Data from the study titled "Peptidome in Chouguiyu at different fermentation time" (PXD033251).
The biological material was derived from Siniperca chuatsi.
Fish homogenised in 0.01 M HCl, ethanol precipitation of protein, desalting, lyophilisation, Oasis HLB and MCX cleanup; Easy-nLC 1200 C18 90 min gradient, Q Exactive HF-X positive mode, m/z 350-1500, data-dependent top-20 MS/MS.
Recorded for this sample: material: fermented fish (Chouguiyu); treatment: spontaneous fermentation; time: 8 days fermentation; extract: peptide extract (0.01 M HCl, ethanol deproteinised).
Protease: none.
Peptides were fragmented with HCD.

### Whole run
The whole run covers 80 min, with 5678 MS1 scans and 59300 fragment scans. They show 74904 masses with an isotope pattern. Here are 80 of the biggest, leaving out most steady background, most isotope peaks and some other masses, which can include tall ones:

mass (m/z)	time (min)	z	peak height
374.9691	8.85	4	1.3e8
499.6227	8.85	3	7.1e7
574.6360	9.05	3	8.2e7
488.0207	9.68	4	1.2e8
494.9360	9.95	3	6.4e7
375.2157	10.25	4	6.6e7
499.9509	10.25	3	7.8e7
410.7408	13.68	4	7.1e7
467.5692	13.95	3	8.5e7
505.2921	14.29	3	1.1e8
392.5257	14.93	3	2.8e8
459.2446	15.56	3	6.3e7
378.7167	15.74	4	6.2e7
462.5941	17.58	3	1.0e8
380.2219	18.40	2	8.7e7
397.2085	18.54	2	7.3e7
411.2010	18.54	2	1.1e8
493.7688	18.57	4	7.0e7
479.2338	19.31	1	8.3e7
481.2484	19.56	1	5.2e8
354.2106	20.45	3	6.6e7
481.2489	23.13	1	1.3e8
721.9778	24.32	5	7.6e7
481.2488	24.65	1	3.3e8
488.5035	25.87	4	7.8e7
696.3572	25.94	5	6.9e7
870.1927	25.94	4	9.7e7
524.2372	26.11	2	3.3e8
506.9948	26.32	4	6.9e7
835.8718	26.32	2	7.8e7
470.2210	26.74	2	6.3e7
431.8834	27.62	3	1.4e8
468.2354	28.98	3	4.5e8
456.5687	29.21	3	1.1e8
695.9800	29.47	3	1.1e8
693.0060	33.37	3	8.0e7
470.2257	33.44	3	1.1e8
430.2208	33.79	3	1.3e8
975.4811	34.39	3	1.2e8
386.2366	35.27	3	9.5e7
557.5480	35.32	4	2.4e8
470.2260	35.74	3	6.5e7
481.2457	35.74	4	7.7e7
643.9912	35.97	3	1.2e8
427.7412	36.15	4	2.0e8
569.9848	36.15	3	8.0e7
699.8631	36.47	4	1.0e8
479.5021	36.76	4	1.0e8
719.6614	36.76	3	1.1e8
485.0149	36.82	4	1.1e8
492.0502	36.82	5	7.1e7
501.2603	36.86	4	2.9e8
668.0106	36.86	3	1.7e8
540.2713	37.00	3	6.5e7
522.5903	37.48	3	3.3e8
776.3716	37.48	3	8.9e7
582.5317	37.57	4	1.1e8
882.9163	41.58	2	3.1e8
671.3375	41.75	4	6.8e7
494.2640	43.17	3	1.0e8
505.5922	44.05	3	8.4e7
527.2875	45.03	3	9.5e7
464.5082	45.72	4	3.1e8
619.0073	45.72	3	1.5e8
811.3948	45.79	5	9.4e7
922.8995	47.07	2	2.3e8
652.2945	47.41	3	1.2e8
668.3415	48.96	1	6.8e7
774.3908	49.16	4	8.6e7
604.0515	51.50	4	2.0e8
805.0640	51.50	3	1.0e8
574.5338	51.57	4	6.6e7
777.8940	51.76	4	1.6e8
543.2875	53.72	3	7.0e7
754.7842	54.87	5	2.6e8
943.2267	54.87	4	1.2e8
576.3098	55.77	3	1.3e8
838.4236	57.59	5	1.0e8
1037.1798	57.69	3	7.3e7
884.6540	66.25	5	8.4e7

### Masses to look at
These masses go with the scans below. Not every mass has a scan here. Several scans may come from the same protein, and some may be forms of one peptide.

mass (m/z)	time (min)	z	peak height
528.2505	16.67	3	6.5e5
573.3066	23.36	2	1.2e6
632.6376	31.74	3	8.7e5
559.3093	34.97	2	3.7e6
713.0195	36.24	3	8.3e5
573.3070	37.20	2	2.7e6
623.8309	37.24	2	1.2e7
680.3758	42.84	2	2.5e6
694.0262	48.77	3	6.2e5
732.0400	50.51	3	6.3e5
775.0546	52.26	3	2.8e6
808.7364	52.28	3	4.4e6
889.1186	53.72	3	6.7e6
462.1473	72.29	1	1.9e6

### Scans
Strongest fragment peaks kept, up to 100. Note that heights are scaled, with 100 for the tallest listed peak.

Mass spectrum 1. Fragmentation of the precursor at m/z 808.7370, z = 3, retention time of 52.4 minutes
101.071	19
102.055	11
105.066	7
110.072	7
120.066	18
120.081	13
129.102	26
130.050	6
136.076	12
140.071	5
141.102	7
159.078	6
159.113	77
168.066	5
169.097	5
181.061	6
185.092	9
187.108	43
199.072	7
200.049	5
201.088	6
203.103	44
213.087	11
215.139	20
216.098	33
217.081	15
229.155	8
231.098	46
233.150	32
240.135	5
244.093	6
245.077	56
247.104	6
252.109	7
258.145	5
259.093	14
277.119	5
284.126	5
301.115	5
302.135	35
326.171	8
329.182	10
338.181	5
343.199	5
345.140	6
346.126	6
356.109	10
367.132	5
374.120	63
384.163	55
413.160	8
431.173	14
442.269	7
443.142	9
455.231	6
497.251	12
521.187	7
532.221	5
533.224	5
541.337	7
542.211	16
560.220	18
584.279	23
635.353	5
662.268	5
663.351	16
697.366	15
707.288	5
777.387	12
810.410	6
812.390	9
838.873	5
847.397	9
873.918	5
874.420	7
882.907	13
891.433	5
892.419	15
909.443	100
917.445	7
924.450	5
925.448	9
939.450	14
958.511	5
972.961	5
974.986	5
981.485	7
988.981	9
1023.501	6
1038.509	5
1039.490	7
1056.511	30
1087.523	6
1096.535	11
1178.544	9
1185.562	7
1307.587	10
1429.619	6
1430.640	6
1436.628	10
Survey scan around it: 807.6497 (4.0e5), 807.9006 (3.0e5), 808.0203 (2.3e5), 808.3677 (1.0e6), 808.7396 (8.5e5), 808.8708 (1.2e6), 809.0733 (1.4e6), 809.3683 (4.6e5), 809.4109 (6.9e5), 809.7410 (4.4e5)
Call: TENGEYSRQLEEKEALVSQLT, confident
From: Fast skeletal muscle myosin heavy chain isoform 3 (G0YU50, Siniperca chuatsi)
Annotation: {"y1": 120.066, "y2": 233.150, "b2": 231.098, "b3": 345.140, "b10": 1178.544, "b11": 1307.587, "b12": 1436.628, "b15^2": 882.907, "b16^2": 939.450, "b17^2": 988.981, "b19^2": 1096.535, "y1-H2O": 102.055, "y2-H2O": 215.139, "y3-H2O": 343.199, "b2-H2O": 213.087, "b14-NH3^2": 838.873, "b18-H2O^2": 1023.501, "b19-H2O^2": 1087.523, "a2": 203.103, "ENG internal": 301.115, "KEA internal": 329.182, "KEAL internal": 442.269, "imm Q": 101.071, "imm Y": 136.076}

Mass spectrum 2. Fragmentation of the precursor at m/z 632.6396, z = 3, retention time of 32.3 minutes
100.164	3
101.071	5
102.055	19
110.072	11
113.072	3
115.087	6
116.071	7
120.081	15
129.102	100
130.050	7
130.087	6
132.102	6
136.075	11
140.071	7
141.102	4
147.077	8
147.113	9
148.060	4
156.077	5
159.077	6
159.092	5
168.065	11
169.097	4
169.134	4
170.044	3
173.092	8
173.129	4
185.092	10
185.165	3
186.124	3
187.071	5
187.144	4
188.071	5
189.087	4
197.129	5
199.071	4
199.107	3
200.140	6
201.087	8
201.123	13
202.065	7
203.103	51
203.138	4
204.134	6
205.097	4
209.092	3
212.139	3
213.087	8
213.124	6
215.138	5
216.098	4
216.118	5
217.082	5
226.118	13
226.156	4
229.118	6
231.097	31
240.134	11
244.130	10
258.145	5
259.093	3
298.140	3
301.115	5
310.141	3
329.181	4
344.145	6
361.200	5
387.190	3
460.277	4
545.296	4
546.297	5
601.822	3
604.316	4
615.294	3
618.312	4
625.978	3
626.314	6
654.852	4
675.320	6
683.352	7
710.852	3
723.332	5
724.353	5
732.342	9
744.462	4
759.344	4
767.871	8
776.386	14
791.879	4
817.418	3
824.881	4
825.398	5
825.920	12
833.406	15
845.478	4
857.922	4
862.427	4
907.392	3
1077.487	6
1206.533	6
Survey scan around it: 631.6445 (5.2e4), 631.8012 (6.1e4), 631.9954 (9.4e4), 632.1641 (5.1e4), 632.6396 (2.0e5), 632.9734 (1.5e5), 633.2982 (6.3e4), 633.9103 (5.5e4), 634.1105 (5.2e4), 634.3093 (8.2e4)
Call: TENGEYSRQLEEKEAL, fairly confident
From: Fast skeletal muscle myosin heavy chain isoform 3 (G0YU50, Siniperca chuatsi)
Annotation: {"y1": 132.102, "y2": 203.138, "y4": 460.277, "y10^2": 601.822, "y11^2": 683.352, "y13^2": 776.386, "y14^2": 833.406, "b2": 231.097, "y13-NH3^2": 767.871, "b2-H2O": 213.087, "a2": 203.103, "ENG internal": 301.115, "KEA internal": 329.181, "EEK internal": 387.190, "imm Q": 101.071, "imm E": 102.055, "imm Y": 136.075}

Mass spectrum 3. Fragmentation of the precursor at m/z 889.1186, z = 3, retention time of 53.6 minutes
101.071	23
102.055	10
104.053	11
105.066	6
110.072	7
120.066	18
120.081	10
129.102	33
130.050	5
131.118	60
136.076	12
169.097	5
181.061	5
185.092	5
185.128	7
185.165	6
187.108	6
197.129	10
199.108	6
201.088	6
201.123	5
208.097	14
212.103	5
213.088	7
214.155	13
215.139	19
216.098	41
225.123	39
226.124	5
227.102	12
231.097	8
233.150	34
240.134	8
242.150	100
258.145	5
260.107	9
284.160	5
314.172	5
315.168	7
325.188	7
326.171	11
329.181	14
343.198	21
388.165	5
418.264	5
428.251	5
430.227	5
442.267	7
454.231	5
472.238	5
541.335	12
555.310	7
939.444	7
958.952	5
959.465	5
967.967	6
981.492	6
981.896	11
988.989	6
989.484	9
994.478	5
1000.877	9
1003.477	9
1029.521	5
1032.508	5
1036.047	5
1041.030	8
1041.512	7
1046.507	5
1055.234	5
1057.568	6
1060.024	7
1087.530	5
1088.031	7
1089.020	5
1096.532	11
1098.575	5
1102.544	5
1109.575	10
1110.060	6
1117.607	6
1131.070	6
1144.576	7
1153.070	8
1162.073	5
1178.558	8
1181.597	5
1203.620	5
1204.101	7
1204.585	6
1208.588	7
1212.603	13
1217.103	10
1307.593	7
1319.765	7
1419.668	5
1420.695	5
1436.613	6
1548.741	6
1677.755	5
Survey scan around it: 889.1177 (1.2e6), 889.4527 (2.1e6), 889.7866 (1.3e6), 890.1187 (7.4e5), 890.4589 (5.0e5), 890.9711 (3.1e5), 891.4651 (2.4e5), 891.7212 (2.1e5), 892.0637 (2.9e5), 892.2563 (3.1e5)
Relative to scan 1, the neutral mass is about 241.14 Da heavier. Shared peaks include scan 1's y1 and y2. Moved by the same mass, divided by the ion's charge: scan 1's b2 to 472.238 (b4 here), b10 to 1419.668 (b12 here), b11 to 1548.741 (b13 here), b12 to 1677.755 (b14 here), b15^2 to 1003.477 (b17^2 here).
Call: LQTENGEYSRQLEEKEALVSQLT, confident
From: Fast skeletal muscle myosin heavy chain isoform 3 (G0YU50, Siniperca chuatsi)
Annotation: {"y1": 120.066, "y2": 233.150, "y10": 1117.607, "y20^2": 1162.073, "y21^2": 1212.603, "b2": 242.150, "b3": 343.198, "b4": 472.238, "b10": 1178.558, "b12": 1419.668, "b13": 1548.741, "b14": 1677.755, "b16^2": 967.967, "b17^2": 1003.477, "b18^2": 1060.024, "b19^2": 1109.575, "b20^2": 1153.070, "b21^2": 1217.103, "y1-H2O": 102.055, "y2-H2O": 215.139, "y4-H2O": 430.227, "y19-NH3^2": 1089.020, "y21-NH3^2": 1204.101, "b2-NH3": 225.123, "b3-H2O": 325.188, "b3-NH3": 326.171, "b4-H2O": 454.231, "b16-H2O^2": 958.952, "b17-H2O^2": 994.478, "b20-NH3^2": 1144.576, "b21-NH3^2": 1208.588, "a2": 214.155, "VS-H2O internal": 169.097, "AL internal": 185.128, "VS internal": 187.108, "EA internal": 201.088, "TE-H2O internal": 213.088, "SQ internal": 216.098, "TE internal": 231.097, "EK-H2O internal": 240.134, "EK internal": 258.145, "EAL internal": 314.172, "VSQ internal": 315.168, "KEA internal": 329.181, "LVSQ internal": 428.251, "KEAL internal": 442.267, "imm Q": 101.071, "imm Y": 136.076}

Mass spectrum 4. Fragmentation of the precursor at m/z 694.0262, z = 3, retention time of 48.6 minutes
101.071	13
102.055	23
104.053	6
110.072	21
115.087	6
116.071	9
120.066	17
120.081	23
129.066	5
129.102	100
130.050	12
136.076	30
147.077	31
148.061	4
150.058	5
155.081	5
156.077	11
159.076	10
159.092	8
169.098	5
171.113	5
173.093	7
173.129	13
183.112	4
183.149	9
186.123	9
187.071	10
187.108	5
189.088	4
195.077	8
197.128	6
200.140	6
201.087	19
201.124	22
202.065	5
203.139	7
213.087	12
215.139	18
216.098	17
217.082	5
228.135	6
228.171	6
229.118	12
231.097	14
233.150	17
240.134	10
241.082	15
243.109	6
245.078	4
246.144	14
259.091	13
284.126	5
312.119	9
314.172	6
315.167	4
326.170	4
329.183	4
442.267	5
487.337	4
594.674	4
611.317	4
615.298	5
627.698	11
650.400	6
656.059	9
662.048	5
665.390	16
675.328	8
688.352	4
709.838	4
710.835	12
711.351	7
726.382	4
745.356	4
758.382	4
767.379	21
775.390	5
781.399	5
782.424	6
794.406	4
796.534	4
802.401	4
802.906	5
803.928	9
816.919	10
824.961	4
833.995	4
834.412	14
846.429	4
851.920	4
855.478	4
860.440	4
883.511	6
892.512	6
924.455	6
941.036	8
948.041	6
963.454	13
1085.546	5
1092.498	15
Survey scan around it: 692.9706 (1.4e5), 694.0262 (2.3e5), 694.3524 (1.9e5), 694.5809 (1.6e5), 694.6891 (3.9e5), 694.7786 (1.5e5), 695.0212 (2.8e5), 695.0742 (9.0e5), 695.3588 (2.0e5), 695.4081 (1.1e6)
Against scan 1, this peptide measures about 344.13 Da lighter. Shared peaks include that scan's y1 and y2. Moved by the same mass, divided by the ion's charge: scan 1's b10 to 834.412 (b7 here), b11 to 963.454 (b8 here), b12 to 1092.498 (b9 here), b15^2 to 710.835 (b12^2 here), b16^2 to 767.379 (b13^2 here).
Call: GEYSRQLEEKEALVSQLT, confident
From: Fast skeletal muscle myosin heavy chain isoform 3 (G0YU50, Siniperca chuatsi)
Annotation: {"y1": 120.066, "y2": 233.150, "b2": 187.071, "b7": 834.412, "b8": 963.454, "b9": 1092.498, "b11^2": 675.328, "b12^2": 710.835, "b13^2": 767.379, "b14^2": 816.919, "b15^2": 860.440, "b16^2": 924.455, "y1-H2O": 102.055, "y2-H2O": 215.139, "b13-H2O^2": 758.382, "b15-NH3^2": 851.920, "a2": 159.076, "parent-NH3^3": 688.352, "EAL internal": 314.172, "VSQ internal": 315.167, "KEA internal": 329.183, "KEAL internal": 442.267, "imm Q": 101.071, "imm Y": 136.076}

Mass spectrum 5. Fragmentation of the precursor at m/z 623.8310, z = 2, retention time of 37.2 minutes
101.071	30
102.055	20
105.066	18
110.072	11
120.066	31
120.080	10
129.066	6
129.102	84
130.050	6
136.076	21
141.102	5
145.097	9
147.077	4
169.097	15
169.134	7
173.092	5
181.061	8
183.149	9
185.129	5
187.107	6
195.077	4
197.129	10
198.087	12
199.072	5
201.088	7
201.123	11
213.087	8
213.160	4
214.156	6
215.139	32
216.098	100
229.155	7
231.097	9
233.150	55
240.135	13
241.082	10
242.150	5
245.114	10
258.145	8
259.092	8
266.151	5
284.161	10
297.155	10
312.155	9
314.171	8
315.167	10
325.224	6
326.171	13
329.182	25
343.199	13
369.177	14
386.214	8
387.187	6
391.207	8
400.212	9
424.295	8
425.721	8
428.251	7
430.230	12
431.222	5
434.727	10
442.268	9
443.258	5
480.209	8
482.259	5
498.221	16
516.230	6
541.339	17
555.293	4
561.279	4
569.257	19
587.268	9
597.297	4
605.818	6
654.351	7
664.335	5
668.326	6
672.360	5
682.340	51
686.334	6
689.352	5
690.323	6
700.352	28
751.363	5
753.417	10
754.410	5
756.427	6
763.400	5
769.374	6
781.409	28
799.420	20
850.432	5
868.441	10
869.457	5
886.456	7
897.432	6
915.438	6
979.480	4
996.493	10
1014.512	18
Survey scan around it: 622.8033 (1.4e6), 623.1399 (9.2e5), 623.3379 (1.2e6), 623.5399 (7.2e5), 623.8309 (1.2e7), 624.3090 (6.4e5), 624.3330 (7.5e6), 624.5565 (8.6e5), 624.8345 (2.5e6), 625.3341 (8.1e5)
Against scan 4, this peptide measures about 833.41 Da lighter. Shared peaks include that scan's y1 and y2. Moved by the same mass, divided by the ion's charge: that scan's b9 to 259.092 (b2 here), b14^2 to 400.212 (b7^2 here).
Call: EEKEALVSQLT, confident
From: Fast skeletal muscle myosin heavy chain isoform 3 (G0YU50, Siniperca chuatsi)
Annotation: {"y1": 120.066, "y2": 233.150, "b2": 259.092, "b3": 387.187, "b4": 516.230, "b5": 587.268, "b6": 700.352, "b7": 799.420, "b7^2": 400.212, "b8": 886.456, "b9": 1014.512, "y2-H2O": 215.139, "y3-H2O": 343.199, "y4-H2O": 430.230, "b2-H2O": 241.082, "b3-H2O": 369.177, "b4-H2O": 498.221, "b5-H2O": 569.257, "b6-H2O": 682.340, "b7-H2O": 781.409, "b7-H2O^2": 391.207, "b8-H2O": 868.441, "b8-H2O^2": 434.727, "b9-H2O": 996.493, "b10-H2O^2": 555.293, "a1": 102.055, "a2": 231.097, "a6": 672.360, "VSQ-H2O internal": 297.155, "EAL internal": 314.171, "VSQ internal": 315.167, "KEA internal": 329.182, "LVSQ internal": 428.251, "KEAL internal": 442.268, "imm Q": 101.071}

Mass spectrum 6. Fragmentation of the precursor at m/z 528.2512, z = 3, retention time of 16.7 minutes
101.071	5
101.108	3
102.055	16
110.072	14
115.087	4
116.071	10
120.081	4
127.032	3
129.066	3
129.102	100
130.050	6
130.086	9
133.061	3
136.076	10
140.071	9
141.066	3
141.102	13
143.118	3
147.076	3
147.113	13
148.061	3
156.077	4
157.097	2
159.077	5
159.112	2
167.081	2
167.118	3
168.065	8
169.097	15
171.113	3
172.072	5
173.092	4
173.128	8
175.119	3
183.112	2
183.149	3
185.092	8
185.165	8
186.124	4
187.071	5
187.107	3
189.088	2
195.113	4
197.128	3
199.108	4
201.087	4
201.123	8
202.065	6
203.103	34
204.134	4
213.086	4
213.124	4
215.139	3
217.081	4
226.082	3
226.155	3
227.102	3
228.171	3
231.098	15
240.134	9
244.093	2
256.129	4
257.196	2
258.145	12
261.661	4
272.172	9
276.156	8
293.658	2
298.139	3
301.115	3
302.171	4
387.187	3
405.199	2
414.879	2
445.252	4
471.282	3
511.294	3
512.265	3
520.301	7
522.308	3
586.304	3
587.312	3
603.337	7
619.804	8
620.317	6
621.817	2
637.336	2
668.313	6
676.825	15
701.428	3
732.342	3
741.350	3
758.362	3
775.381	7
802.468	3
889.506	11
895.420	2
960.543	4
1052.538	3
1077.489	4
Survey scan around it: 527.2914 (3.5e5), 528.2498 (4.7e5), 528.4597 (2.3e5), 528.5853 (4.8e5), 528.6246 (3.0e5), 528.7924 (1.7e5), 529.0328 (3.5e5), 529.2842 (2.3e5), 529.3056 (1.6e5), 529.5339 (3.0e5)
Compared with scan 2, this peptide measures about 313.17 Da lighter. Recurring here: scan 2's b2. Moved by the same mass, divided by the ion's charge: that scan's y4 to 147.113 (y1 here), y13^2 to 619.804 (y10^2 here), y14^2 to 676.825 (y11^2 here).
Call: TENGEYSRQLEEK, confident
From: Fast skeletal muscle myosin heavy chain isoform 3 (G0YU50, Siniperca chuatsi)
Annotation: {"y1": 147.113, "y2": 276.156, "y3": 405.199, "y3^2": 203.103, "y8": 1052.538, "y10^2": 619.804, "y11^2": 676.825, "y12^2": 741.350, "b2": 231.098, "y1-H2O": 129.102, "y1-NH3": 130.086, "y2-H2O": 258.145, "y3-H2O": 387.187, "y11-NH3^2": 668.313, "y12-H2O^2": 732.342, "b2-H2O": 213.086, "ENG internal": 301.115, "imm Q": 101.071, "imm K": 101.108, "imm E": 102.055, "imm Y": 136.076}

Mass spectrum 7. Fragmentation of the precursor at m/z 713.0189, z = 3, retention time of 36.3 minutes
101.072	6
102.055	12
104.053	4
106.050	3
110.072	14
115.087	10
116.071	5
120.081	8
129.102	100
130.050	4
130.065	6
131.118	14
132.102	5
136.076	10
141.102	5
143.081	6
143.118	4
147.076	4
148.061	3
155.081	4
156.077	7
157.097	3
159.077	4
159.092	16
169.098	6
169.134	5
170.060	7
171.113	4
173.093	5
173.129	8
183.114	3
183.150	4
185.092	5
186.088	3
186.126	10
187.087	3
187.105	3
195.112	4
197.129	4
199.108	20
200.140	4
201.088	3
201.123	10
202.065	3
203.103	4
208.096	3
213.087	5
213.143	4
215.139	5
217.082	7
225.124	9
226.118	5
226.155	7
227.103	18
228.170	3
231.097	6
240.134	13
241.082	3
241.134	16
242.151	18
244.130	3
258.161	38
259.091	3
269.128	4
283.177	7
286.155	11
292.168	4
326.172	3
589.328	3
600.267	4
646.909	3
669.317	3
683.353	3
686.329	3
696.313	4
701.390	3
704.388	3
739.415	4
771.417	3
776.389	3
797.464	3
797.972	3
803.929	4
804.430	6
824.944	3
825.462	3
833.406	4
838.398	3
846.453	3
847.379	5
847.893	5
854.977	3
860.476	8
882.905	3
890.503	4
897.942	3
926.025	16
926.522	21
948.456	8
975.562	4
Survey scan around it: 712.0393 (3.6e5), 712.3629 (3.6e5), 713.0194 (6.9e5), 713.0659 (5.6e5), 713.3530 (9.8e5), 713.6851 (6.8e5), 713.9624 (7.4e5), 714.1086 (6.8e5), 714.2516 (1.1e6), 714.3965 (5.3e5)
Call: LQTENGEFTRQLEEKDSL, tentative; else LQTENGEYSRQLEEKEAL, doubtful
The fragments do not clearly separate these candidates.
Annotation, assuming the first: {"y1": 132.102, "y11^2": 683.353, "y13^2": 776.389, "y14^2": 833.406, "y15^2": 897.942, "y16^2": 948.456, "b2": 242.151, "b14^2": 838.398, "y2-H2O": 201.123, "b2-NH3": 225.124, "b3-NH3": 326.172, "imm Q": 101.072, "imm E": 102.055, "imm F": 120.081}

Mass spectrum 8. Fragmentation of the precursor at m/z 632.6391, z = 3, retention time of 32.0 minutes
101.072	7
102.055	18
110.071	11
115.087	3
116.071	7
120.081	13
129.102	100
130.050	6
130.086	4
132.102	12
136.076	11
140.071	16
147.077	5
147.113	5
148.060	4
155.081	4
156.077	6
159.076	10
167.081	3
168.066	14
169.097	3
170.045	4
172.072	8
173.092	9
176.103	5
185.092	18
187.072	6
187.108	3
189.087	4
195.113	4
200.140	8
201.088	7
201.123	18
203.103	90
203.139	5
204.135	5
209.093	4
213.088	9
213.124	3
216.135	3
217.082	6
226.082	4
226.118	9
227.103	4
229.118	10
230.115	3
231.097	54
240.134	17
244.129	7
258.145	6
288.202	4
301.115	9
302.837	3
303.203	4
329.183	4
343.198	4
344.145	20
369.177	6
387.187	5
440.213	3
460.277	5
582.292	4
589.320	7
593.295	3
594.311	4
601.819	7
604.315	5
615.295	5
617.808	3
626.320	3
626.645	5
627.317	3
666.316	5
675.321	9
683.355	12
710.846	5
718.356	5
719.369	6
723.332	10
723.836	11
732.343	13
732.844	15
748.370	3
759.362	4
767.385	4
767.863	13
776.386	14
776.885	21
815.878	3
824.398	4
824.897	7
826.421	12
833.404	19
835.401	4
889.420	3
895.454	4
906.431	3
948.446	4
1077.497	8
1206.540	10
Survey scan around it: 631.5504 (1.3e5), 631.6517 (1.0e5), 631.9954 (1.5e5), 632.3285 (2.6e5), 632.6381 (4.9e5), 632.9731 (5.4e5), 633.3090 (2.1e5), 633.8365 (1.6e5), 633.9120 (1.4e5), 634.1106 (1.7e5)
Same precursor as scan 2 and at about the same time. The peaks in common include scan 2's b2, y1, y2, y4, y10^2, y11^2, y13^2 and y14^2.
Call: TENGEYSRQLEEKEAL, confident
From: Fast skeletal muscle myosin heavy chain isoform 3 (G0YU50, Siniperca chuatsi)
Annotation: {"y1": 132.102, "y2": 203.139, "y4": 460.277, "y5": 589.320, "y6": 718.356, "y10^2": 601.819, "y11^2": 683.355, "y13^2": 776.386, "y14^2": 833.404, "b2": 231.097, "y13-H2O^2": 767.385, "y13-NH3^2": 767.863, "y14-H2O^2": 824.398, "y14-NH3^2": 824.897, "y15-NH3^2": 889.420, "b2-H2O": 213.088, "a2": 203.103, "parent^2": 948.446, "ENG internal": 301.115, "KEA internal": 329.183, "EEK-H2O internal": 369.177, "EEK internal": 387.187, "imm Q": 101.072, "imm E": 102.055, "imm Y": 136.076, "y13^2+i": 776.885}

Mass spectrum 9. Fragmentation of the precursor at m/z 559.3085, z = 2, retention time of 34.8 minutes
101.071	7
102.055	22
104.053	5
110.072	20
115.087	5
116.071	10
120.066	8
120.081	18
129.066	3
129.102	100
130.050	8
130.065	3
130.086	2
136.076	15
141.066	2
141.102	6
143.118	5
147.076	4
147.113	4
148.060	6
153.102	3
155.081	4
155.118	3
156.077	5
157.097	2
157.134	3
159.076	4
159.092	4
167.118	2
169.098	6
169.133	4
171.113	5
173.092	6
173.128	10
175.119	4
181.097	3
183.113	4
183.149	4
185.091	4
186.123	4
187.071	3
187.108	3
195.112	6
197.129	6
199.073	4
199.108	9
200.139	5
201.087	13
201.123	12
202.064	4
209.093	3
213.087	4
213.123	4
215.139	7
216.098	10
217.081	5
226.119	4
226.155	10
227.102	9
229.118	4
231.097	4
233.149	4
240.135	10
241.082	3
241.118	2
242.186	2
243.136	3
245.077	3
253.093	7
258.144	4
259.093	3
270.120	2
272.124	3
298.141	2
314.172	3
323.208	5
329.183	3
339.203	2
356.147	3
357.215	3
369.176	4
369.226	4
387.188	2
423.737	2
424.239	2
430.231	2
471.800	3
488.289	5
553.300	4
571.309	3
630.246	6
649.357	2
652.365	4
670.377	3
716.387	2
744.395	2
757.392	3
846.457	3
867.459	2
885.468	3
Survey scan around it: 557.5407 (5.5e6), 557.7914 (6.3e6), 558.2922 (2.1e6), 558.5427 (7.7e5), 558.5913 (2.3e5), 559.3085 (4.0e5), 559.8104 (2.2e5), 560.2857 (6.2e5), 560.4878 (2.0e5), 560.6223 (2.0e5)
Against scan 5, the neutral mass is about 129.05 Da lighter. The peaks in common include scan 5's y1 and y2. Shifted by that mass: scan 5's b3 to 258.144 (b2 here), b4 to 387.188 (b3 here), b6 to 571.309 (b5 here), b7 to 670.377 (b6 here), b9 to 885.468 (b8 here).
Call: EKEALVSQLT, fairly confident
From: Fast skeletal muscle myosin heavy chain isoform 3 (G0YU50, Siniperca chuatsi)
Annotation: {"y1": 120.066, "y2": 233.149, "b2": 258.144, "b3": 387.188, "b5": 571.309, "b6": 670.377, "b8": 885.468, "y2-H2O": 215.139, "y4-H2O": 430.231, "b2-H2O": 240.135, "b2-NH3": 241.118, "b3-H2O": 369.176, "b5-H2O": 553.300, "b6-H2O": 652.365, "b8-H2O": 867.459, "a1": 102.055, "imm Q": 101.071}

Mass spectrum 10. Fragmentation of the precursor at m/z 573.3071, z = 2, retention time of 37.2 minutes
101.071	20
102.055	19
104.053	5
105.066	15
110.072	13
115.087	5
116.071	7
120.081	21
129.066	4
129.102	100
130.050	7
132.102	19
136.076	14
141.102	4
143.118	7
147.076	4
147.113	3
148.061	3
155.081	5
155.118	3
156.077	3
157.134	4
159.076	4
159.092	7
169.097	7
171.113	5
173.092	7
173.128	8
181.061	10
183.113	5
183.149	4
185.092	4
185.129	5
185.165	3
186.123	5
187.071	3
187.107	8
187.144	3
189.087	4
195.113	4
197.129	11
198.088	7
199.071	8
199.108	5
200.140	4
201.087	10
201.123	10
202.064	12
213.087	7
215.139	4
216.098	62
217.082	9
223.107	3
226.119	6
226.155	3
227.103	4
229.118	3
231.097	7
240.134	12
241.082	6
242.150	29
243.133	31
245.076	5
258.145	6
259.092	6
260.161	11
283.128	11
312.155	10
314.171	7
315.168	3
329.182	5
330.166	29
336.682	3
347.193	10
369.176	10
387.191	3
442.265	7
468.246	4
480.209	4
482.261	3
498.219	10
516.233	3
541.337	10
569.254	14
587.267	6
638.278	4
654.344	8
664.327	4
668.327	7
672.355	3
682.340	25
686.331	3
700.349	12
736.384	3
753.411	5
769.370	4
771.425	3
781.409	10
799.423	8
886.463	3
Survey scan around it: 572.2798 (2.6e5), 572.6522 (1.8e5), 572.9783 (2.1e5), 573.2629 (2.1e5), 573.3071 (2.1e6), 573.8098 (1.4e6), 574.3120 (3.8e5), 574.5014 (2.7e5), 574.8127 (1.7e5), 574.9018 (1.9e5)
Relative to scan 5, the neutral mass is about 101.05 Da lighter. Recurring here: scan 5's b2, b3, b4, b5, b6, b7 and b8. Shifted by that mass: scan 5's y2 to 132.102 (y1 here).
Call: EEKEALVSQL, confident
From: Fast skeletal muscle myosin heavy chain isoform 3 (G0YU50, Siniperca chuatsi)
Annotation: {"y1": 132.102, "y2": 260.161, "y3": 347.193, "b2": 259.092, "b3": 387.191, "b4": 516.233, "b5": 587.267, "b6": 700.349, "b7": 799.423, "b8": 886.463, "y2-H2O": 242.150, "y2-NH3": 243.133, "y3-H2O": 329.182, "y3-NH3": 330.166, "y5-H2O": 541.337, "b2-H2O": 241.082, "b3-H2O": 369.176, "b4-H2O": 498.219, "b5-H2O": 569.254, "b6-H2O": 682.340, "b7-H2O": 781.409, "a1": 102.055, "a2": 231.097, "a6": 672.355, "a7": 771.425, "EAL internal": 314.171, "VSQ internal": 315.168, "KEAL internal": 442.265, "imm Q": 101.071}

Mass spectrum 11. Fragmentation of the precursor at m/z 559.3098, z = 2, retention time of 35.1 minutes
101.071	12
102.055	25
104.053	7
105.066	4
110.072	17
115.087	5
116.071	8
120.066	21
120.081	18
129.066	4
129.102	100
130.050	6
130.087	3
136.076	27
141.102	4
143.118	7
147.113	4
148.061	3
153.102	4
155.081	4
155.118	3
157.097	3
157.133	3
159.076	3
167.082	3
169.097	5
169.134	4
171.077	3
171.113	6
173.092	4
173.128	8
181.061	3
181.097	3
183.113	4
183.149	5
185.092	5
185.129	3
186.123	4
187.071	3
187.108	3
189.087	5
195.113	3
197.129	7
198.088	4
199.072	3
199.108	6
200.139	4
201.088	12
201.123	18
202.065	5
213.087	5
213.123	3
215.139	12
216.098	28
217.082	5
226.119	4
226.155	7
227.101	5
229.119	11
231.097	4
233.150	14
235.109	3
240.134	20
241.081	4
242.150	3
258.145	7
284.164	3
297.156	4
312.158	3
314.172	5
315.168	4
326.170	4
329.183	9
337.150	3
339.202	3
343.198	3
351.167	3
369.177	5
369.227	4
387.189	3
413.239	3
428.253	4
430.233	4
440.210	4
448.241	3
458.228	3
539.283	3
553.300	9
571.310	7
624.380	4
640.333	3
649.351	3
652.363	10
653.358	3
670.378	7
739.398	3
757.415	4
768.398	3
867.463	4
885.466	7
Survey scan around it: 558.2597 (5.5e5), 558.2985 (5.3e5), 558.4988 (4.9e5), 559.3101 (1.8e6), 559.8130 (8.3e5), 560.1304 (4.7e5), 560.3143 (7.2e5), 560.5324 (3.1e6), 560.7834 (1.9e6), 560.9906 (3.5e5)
The same precursor as scan 9 and at about the same time. The peaks in common include scan 9's b2, b3, b5, b6, b8, y1 and y2.
Call: EKEALVSQLT, confident
From: Fast skeletal muscle myosin heavy chain isoform 3 (G0YU50, Siniperca chuatsi)
Annotation: {"y1": 120.066, "y2": 233.150, "y4": 448.241, "b2": 258.145, "b3": 387.189, "b4": 458.228, "b5": 571.310, "b6": 670.378, "b7": 757.415, "b8": 885.466, "y2-H2O": 215.139, "y3-H2O": 343.198, "y4-H2O": 430.233, "b2-H2O": 240.134, "b3-H2O": 369.177, "b4-H2O": 440.210, "b5-H2O": 553.300, "b6-H2O": 652.363, "b6-NH3": 653.358, "b7-H2O": 739.398, "b8-H2O": 867.463, "a1": 102.055, "VSQ-H2O internal": 297.156, "EAL internal": 314.172, "VSQ internal": 315.168, "KEA internal": 329.183, "EALV internal": 413.239, "LVSQ internal": 428.253, "imm Q": 101.071}

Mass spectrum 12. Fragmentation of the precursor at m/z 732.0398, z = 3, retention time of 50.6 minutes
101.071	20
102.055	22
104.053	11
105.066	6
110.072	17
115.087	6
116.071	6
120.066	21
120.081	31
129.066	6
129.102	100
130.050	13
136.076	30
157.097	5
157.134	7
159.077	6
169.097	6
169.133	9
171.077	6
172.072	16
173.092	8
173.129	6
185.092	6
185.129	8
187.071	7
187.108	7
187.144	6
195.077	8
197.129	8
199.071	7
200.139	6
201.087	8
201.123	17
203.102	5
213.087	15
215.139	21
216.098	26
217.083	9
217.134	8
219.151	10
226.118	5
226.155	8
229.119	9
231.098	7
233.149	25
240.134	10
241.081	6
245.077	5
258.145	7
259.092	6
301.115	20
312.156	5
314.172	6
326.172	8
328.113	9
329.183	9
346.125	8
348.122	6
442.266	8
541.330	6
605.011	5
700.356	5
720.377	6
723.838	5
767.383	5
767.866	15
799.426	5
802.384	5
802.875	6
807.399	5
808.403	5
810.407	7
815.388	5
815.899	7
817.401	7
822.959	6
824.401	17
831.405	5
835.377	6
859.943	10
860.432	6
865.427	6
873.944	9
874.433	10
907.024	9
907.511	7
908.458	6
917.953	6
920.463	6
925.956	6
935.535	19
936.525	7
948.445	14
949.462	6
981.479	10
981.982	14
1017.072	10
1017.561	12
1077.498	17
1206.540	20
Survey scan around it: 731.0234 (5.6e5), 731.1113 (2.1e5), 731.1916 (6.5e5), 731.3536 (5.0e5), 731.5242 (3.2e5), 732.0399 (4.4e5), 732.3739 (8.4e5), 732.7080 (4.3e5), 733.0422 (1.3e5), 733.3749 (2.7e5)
Against scan 4, the neutral mass is about 114.04 Da heavier. Recurring here: that scan's y1 and y2. Shifted by that mass, divided by the ion's charge: that scan's b2 to 301.115 (b3 here), b7 to 948.445 (b8 here), b8 to 1077.498 (b9 here), b9 to 1206.540 (b10 here), b12^2 to 767.866 (b13^2 here).
Call: NGEYSRQLEEKEALVSQLT, confident
From: Fast skeletal muscle myosin heavy chain isoform 3 (G0YU50, Siniperca chuatsi)
Annotation: {"y1": 120.066, "y2": 233.149, "b2": 172.072, "b3": 301.115, "b7": 835.377, "b8": 948.445, "b9": 1077.498, "b10": 1206.540, "b13^2": 767.866, "b14^2": 824.401, "b15^2": 873.944, "b17^2": 981.479, "y1-H2O": 102.055, "y2-H2O": 215.139, "b12-NH3^2": 723.838, "b14-H2O^2": 815.388, "b14-NH3^2": 815.899, "b15-NH3^2": 865.427, "b16-H2O^2": 908.458, "a8": 920.463, "EAL internal": 314.172, "KEA internal": 329.183, "KEAL internal": 442.266, "imm Q": 101.071, "imm Y": 136.076, "b17^2+i": 981.982}

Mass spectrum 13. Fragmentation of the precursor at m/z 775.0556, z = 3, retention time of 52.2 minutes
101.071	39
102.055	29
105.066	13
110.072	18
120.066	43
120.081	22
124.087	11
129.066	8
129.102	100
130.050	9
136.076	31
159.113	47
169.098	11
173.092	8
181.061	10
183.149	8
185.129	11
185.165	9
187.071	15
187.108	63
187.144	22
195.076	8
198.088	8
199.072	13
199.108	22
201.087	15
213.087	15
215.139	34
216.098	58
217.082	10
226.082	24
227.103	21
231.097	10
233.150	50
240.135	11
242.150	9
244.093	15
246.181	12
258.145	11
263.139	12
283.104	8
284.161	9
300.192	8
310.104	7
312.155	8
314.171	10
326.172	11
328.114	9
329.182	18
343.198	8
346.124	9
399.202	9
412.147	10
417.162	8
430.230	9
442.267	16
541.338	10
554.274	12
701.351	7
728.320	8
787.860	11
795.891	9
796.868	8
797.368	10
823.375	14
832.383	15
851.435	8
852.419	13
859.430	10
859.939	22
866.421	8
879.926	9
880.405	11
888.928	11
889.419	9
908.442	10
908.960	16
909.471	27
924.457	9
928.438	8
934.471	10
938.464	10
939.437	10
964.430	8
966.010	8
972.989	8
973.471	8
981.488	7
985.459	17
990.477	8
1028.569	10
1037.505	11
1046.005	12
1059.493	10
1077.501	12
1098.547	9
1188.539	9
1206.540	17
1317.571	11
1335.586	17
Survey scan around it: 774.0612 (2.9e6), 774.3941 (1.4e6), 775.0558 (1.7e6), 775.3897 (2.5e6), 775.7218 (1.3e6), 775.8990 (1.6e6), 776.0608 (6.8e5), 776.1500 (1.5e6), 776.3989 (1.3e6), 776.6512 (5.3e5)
Relative to scan 1, this peptide measures about 101.04 Da lighter. The peaks in common include that scan's y1 and y2. Moved by the same mass, divided by the ion's charge: that scan's b3 to 244.093 (b2 here), b10 to 1077.501 (b9 here), b11 to 1206.540 (b10 here), b12 to 1335.586 (b11 here), b15^2 to 832.383 (b14^2 here).
Call: ENGEYSRQLEEKEALVSQLT, confident
From: Fast skeletal muscle myosin heavy chain isoform 3 (G0YU50, Siniperca chuatsi)
Annotation: {"y1": 120.066, "y2": 233.150, "b2": 244.093, "b9": 1077.501, "b10": 1206.540, "b11": 1335.586, "b13^2": 796.868, "b14^2": 832.383, "b15^2": 888.928, "b16^2": 938.464, "b18^2": 1046.005, "y2-H2O": 215.139, "y3-H2O": 343.198, "y4-H2O": 430.230, "b2-H2O": 226.082, "b3-H2O": 283.104, "b4-H2O": 412.147, "b9-H2O": 1059.493, "b10-H2O": 1188.539, "b11-H2O": 1317.571, "b13-H2O^2": 787.860, "b14-H2O^2": 823.375, "b15-H2O^2": 879.926, "b15-NH3^2": 880.405, "b17-NH3^2": 973.471, "b18-NH3^2": 1037.505, "a1": 102.055, "a2": 216.098, "LVS internal": 300.192, "EAL internal": 314.171, "KEA internal": 329.182, "KEAL internal": 442.267, "imm Q": 101.071, "imm Y": 136.076, "b13^2+i": 797.368}

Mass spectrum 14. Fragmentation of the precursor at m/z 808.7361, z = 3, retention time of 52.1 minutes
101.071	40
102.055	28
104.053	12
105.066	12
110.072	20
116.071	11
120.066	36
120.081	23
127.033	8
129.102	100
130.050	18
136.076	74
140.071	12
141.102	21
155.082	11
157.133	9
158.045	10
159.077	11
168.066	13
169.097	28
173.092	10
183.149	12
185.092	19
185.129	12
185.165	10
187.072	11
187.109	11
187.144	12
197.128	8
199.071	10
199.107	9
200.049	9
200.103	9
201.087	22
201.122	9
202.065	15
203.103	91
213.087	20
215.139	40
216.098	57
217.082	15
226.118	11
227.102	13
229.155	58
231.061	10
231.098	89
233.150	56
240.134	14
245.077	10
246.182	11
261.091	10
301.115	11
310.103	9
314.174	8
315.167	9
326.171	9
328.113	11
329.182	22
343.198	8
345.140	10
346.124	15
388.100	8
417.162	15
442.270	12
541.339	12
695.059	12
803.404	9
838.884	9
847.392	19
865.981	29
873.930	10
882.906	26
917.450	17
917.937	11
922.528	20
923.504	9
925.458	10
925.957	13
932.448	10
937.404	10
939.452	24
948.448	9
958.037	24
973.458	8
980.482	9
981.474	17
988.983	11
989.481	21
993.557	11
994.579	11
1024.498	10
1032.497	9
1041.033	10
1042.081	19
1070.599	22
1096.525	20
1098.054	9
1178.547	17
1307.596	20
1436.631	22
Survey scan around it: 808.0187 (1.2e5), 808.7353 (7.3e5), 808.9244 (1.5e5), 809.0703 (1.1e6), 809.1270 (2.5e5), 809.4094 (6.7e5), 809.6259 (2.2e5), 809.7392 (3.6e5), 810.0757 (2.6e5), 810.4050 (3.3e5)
The same precursor as scan 1 and at about the same time. Recurring here: scan 1's b11, b12, b15^2, b16^2, b17^2, b19^2, y1 and y2.
Call: TENGEYSRQLEEKEALVSQLT, confident
From: Fast skeletal muscle myosin heavy chain isoform 3 (G0YU50, Siniperca chuatsi)
Annotation: {"y1": 120.066, "y2": 233.150, "b2": 231.098, "b3": 345.140, "b8": 937.404, "b10": 1178.547, "b11": 1307.596, "b12": 1436.631, "b14^2": 847.392, "b15^2": 882.906, "b16^2": 939.452, "b17^2": 988.983, "b18^2": 1032.497, "b19^2": 1096.525, "y1-H2O": 102.055, "y2-H2O": 215.139, "y3-H2O": 343.198, "b2-H2O": 213.087, "b3-NH3": 328.113, "b14-NH3^2": 838.884, "a2": 203.103, "ENG internal": 301.115, "EAL internal": 314.174, "VSQ internal": 315.167, "KEA internal": 329.182, "KEAL internal": 442.270, "imm Q": 101.071, "imm Y": 136.076, "b17^2+i": 989.481}

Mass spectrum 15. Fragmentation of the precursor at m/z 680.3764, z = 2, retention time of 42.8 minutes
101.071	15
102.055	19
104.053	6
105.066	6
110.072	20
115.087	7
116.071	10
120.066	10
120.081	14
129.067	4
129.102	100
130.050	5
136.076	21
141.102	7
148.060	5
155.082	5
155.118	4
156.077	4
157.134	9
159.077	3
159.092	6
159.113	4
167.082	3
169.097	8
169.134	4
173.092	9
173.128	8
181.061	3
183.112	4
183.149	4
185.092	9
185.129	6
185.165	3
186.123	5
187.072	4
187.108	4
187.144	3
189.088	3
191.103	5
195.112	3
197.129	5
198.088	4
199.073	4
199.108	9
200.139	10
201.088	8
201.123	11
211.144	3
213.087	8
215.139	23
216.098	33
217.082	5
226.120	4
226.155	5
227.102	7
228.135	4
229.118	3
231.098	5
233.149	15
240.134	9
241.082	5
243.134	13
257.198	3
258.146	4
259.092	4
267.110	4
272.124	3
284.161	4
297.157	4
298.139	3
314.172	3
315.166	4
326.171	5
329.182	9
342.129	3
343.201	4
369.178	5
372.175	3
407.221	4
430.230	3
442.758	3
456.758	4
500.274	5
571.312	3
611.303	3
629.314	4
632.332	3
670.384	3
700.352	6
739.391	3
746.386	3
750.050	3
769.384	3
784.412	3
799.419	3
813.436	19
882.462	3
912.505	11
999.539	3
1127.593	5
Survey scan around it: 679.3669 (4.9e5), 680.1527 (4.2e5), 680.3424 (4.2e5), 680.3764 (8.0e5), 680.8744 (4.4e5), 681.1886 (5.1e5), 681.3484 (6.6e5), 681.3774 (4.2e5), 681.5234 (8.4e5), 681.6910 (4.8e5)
Against scan 5, the neutral mass is about 113.09 Da heavier. Recurring here: that scan's y1 and y2. Moved by the same mass: that scan's b2 to 372.175 (b3 here), b3 to 500.274 (b4 here), b4 to 629.314 (b5 here), b5 to 700.352 (b6 here), b6 to 813.436 (b7 here).
Call: LEEKEALVSQLT, confident
From: Fast skeletal muscle myosin heavy chain isoform 3 (G0YU50, Siniperca chuatsi)
Annotation: {"y1": 120.066, "y2": 233.149, "b2": 243.134, "b3": 372.175, "b4": 500.274, "b5": 629.314, "b6": 700.352, "b7": 813.436, "b7^2": 407.221, "b8": 912.505, "b8^2": 456.758, "b9": 999.539, "b10": 1127.593, "y1-H2O": 102.055, "y3-H2O": 343.201, "y4-H2O": 430.230, "b5-H2O": 611.303, "a2": 215.139, "VSQ-H2O internal": 297.157, "EAL internal": 314.172, "VSQ internal": 315.166, "KEA internal": 329.182, "imm Q": 101.071}

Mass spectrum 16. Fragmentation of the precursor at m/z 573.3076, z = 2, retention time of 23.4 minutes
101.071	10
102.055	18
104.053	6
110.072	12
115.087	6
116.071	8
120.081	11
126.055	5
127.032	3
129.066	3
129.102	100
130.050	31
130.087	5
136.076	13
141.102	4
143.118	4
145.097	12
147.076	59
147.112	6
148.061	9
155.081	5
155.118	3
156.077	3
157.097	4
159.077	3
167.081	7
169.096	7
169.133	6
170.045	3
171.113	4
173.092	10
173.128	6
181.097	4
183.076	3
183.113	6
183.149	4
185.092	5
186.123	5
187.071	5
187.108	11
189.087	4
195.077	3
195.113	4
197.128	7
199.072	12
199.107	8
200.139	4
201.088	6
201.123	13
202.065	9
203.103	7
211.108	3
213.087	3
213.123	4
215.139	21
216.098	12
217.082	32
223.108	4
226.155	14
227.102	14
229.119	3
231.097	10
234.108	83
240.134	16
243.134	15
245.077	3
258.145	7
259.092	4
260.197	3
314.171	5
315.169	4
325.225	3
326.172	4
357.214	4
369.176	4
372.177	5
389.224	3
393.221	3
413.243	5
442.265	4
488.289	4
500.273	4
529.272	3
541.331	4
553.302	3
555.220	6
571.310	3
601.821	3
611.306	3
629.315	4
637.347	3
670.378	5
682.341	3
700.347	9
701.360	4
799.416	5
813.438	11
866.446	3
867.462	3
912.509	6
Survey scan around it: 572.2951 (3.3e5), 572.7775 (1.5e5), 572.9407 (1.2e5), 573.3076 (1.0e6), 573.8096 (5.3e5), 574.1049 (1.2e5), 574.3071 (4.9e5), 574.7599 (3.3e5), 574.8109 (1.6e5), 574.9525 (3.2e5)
Compared with scan 15, the neutral mass is about 214.14 Da lighter. The peaks in common include that scan's b2, b3, b4, b5, b6, b7 and b8.
Call: LEEKEALVSQ, confident
From: Fast skeletal muscle myosin heavy chain isoform 3 (G0YU50, Siniperca chuatsi)
Annotation: {"y1": 147.076, "y2": 234.108, "b2": 243.134, "b3": 372.177, "b4": 500.273, "b5": 629.315, "b6": 700.347, "b7": 813.438, "b8": 912.509, "y1-H2O": 129.066, "y1-NH3": 130.050, "y2-H2O": 216.098, "y2-NH3": 217.082, "y3-H2O": 315.169, "b5-H2O": 611.306, "b6-H2O": 682.341, "a2": 215.139, "EAL internal": 314.171, "EALV internal": 413.243, "KEAL internal": 442.265, "imm Q": 101.071, "imm E": 102.055}

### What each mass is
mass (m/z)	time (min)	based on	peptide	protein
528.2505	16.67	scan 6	TENGEYSRQLEEK	Fast skeletal muscle myosin heavy chain isoform 3 (G0YU50)
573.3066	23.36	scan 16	LEEKEALVSQ	Fast skeletal muscle myosin heavy chain isoform 3 (G0YU50)
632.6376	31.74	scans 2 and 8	TENGEYSRQLEEKEAL	Fast skeletal muscle myosin heavy chain isoform 3 (G0YU50)
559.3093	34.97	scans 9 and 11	EKEALVSQLT	Fast skeletal muscle myosin heavy chain isoform 3 (G0YU50)
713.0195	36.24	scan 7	LQTENGEFTRQLEEKDSL (uncertain)	-
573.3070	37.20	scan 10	EEKEALVSQL	Fast skeletal muscle myosin heavy chain isoform 3 (G0YU50)
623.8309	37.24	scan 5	EEKEALVSQLT	Fast skeletal muscle myosin heavy chain isoform 3 (G0YU50)
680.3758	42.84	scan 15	LEEKEALVSQLT	Fast skeletal muscle myosin heavy chain isoform 3 (G0YU50)
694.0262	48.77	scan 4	GEYSRQLEEKEALVSQLT	Fast skeletal muscle myosin heavy chain isoform 3 (G0YU50)
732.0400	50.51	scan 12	NGEYSRQLEEKEALVSQLT	Fast skeletal muscle myosin heavy chain isoform 3 (G0YU50)
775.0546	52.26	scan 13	ENGEYSRQLEEKEALVSQLT	Fast skeletal muscle myosin heavy chain isoform 3 (G0YU50)
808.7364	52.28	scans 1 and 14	TENGEYSRQLEEKEALVSQLT	Fast skeletal muscle myosin heavy chain isoform 3 (G0YU50)
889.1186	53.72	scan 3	LQTENGEYSRQLEEKEALVSQLT	Fast skeletal muscle myosin heavy chain isoform 3 (G0YU50)
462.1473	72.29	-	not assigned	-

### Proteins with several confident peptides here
- Scans 1, 2, 3, 4, 5, 6, 8, 9, 10, 11, 12, 13, 14, 15 and 16: 12 peptides of Fast skeletal muscle myosin heavy chain isoform 3 (G0YU50, Siniperca chuatsi). These scans cover residues 1283-1305 of its 1937 residues.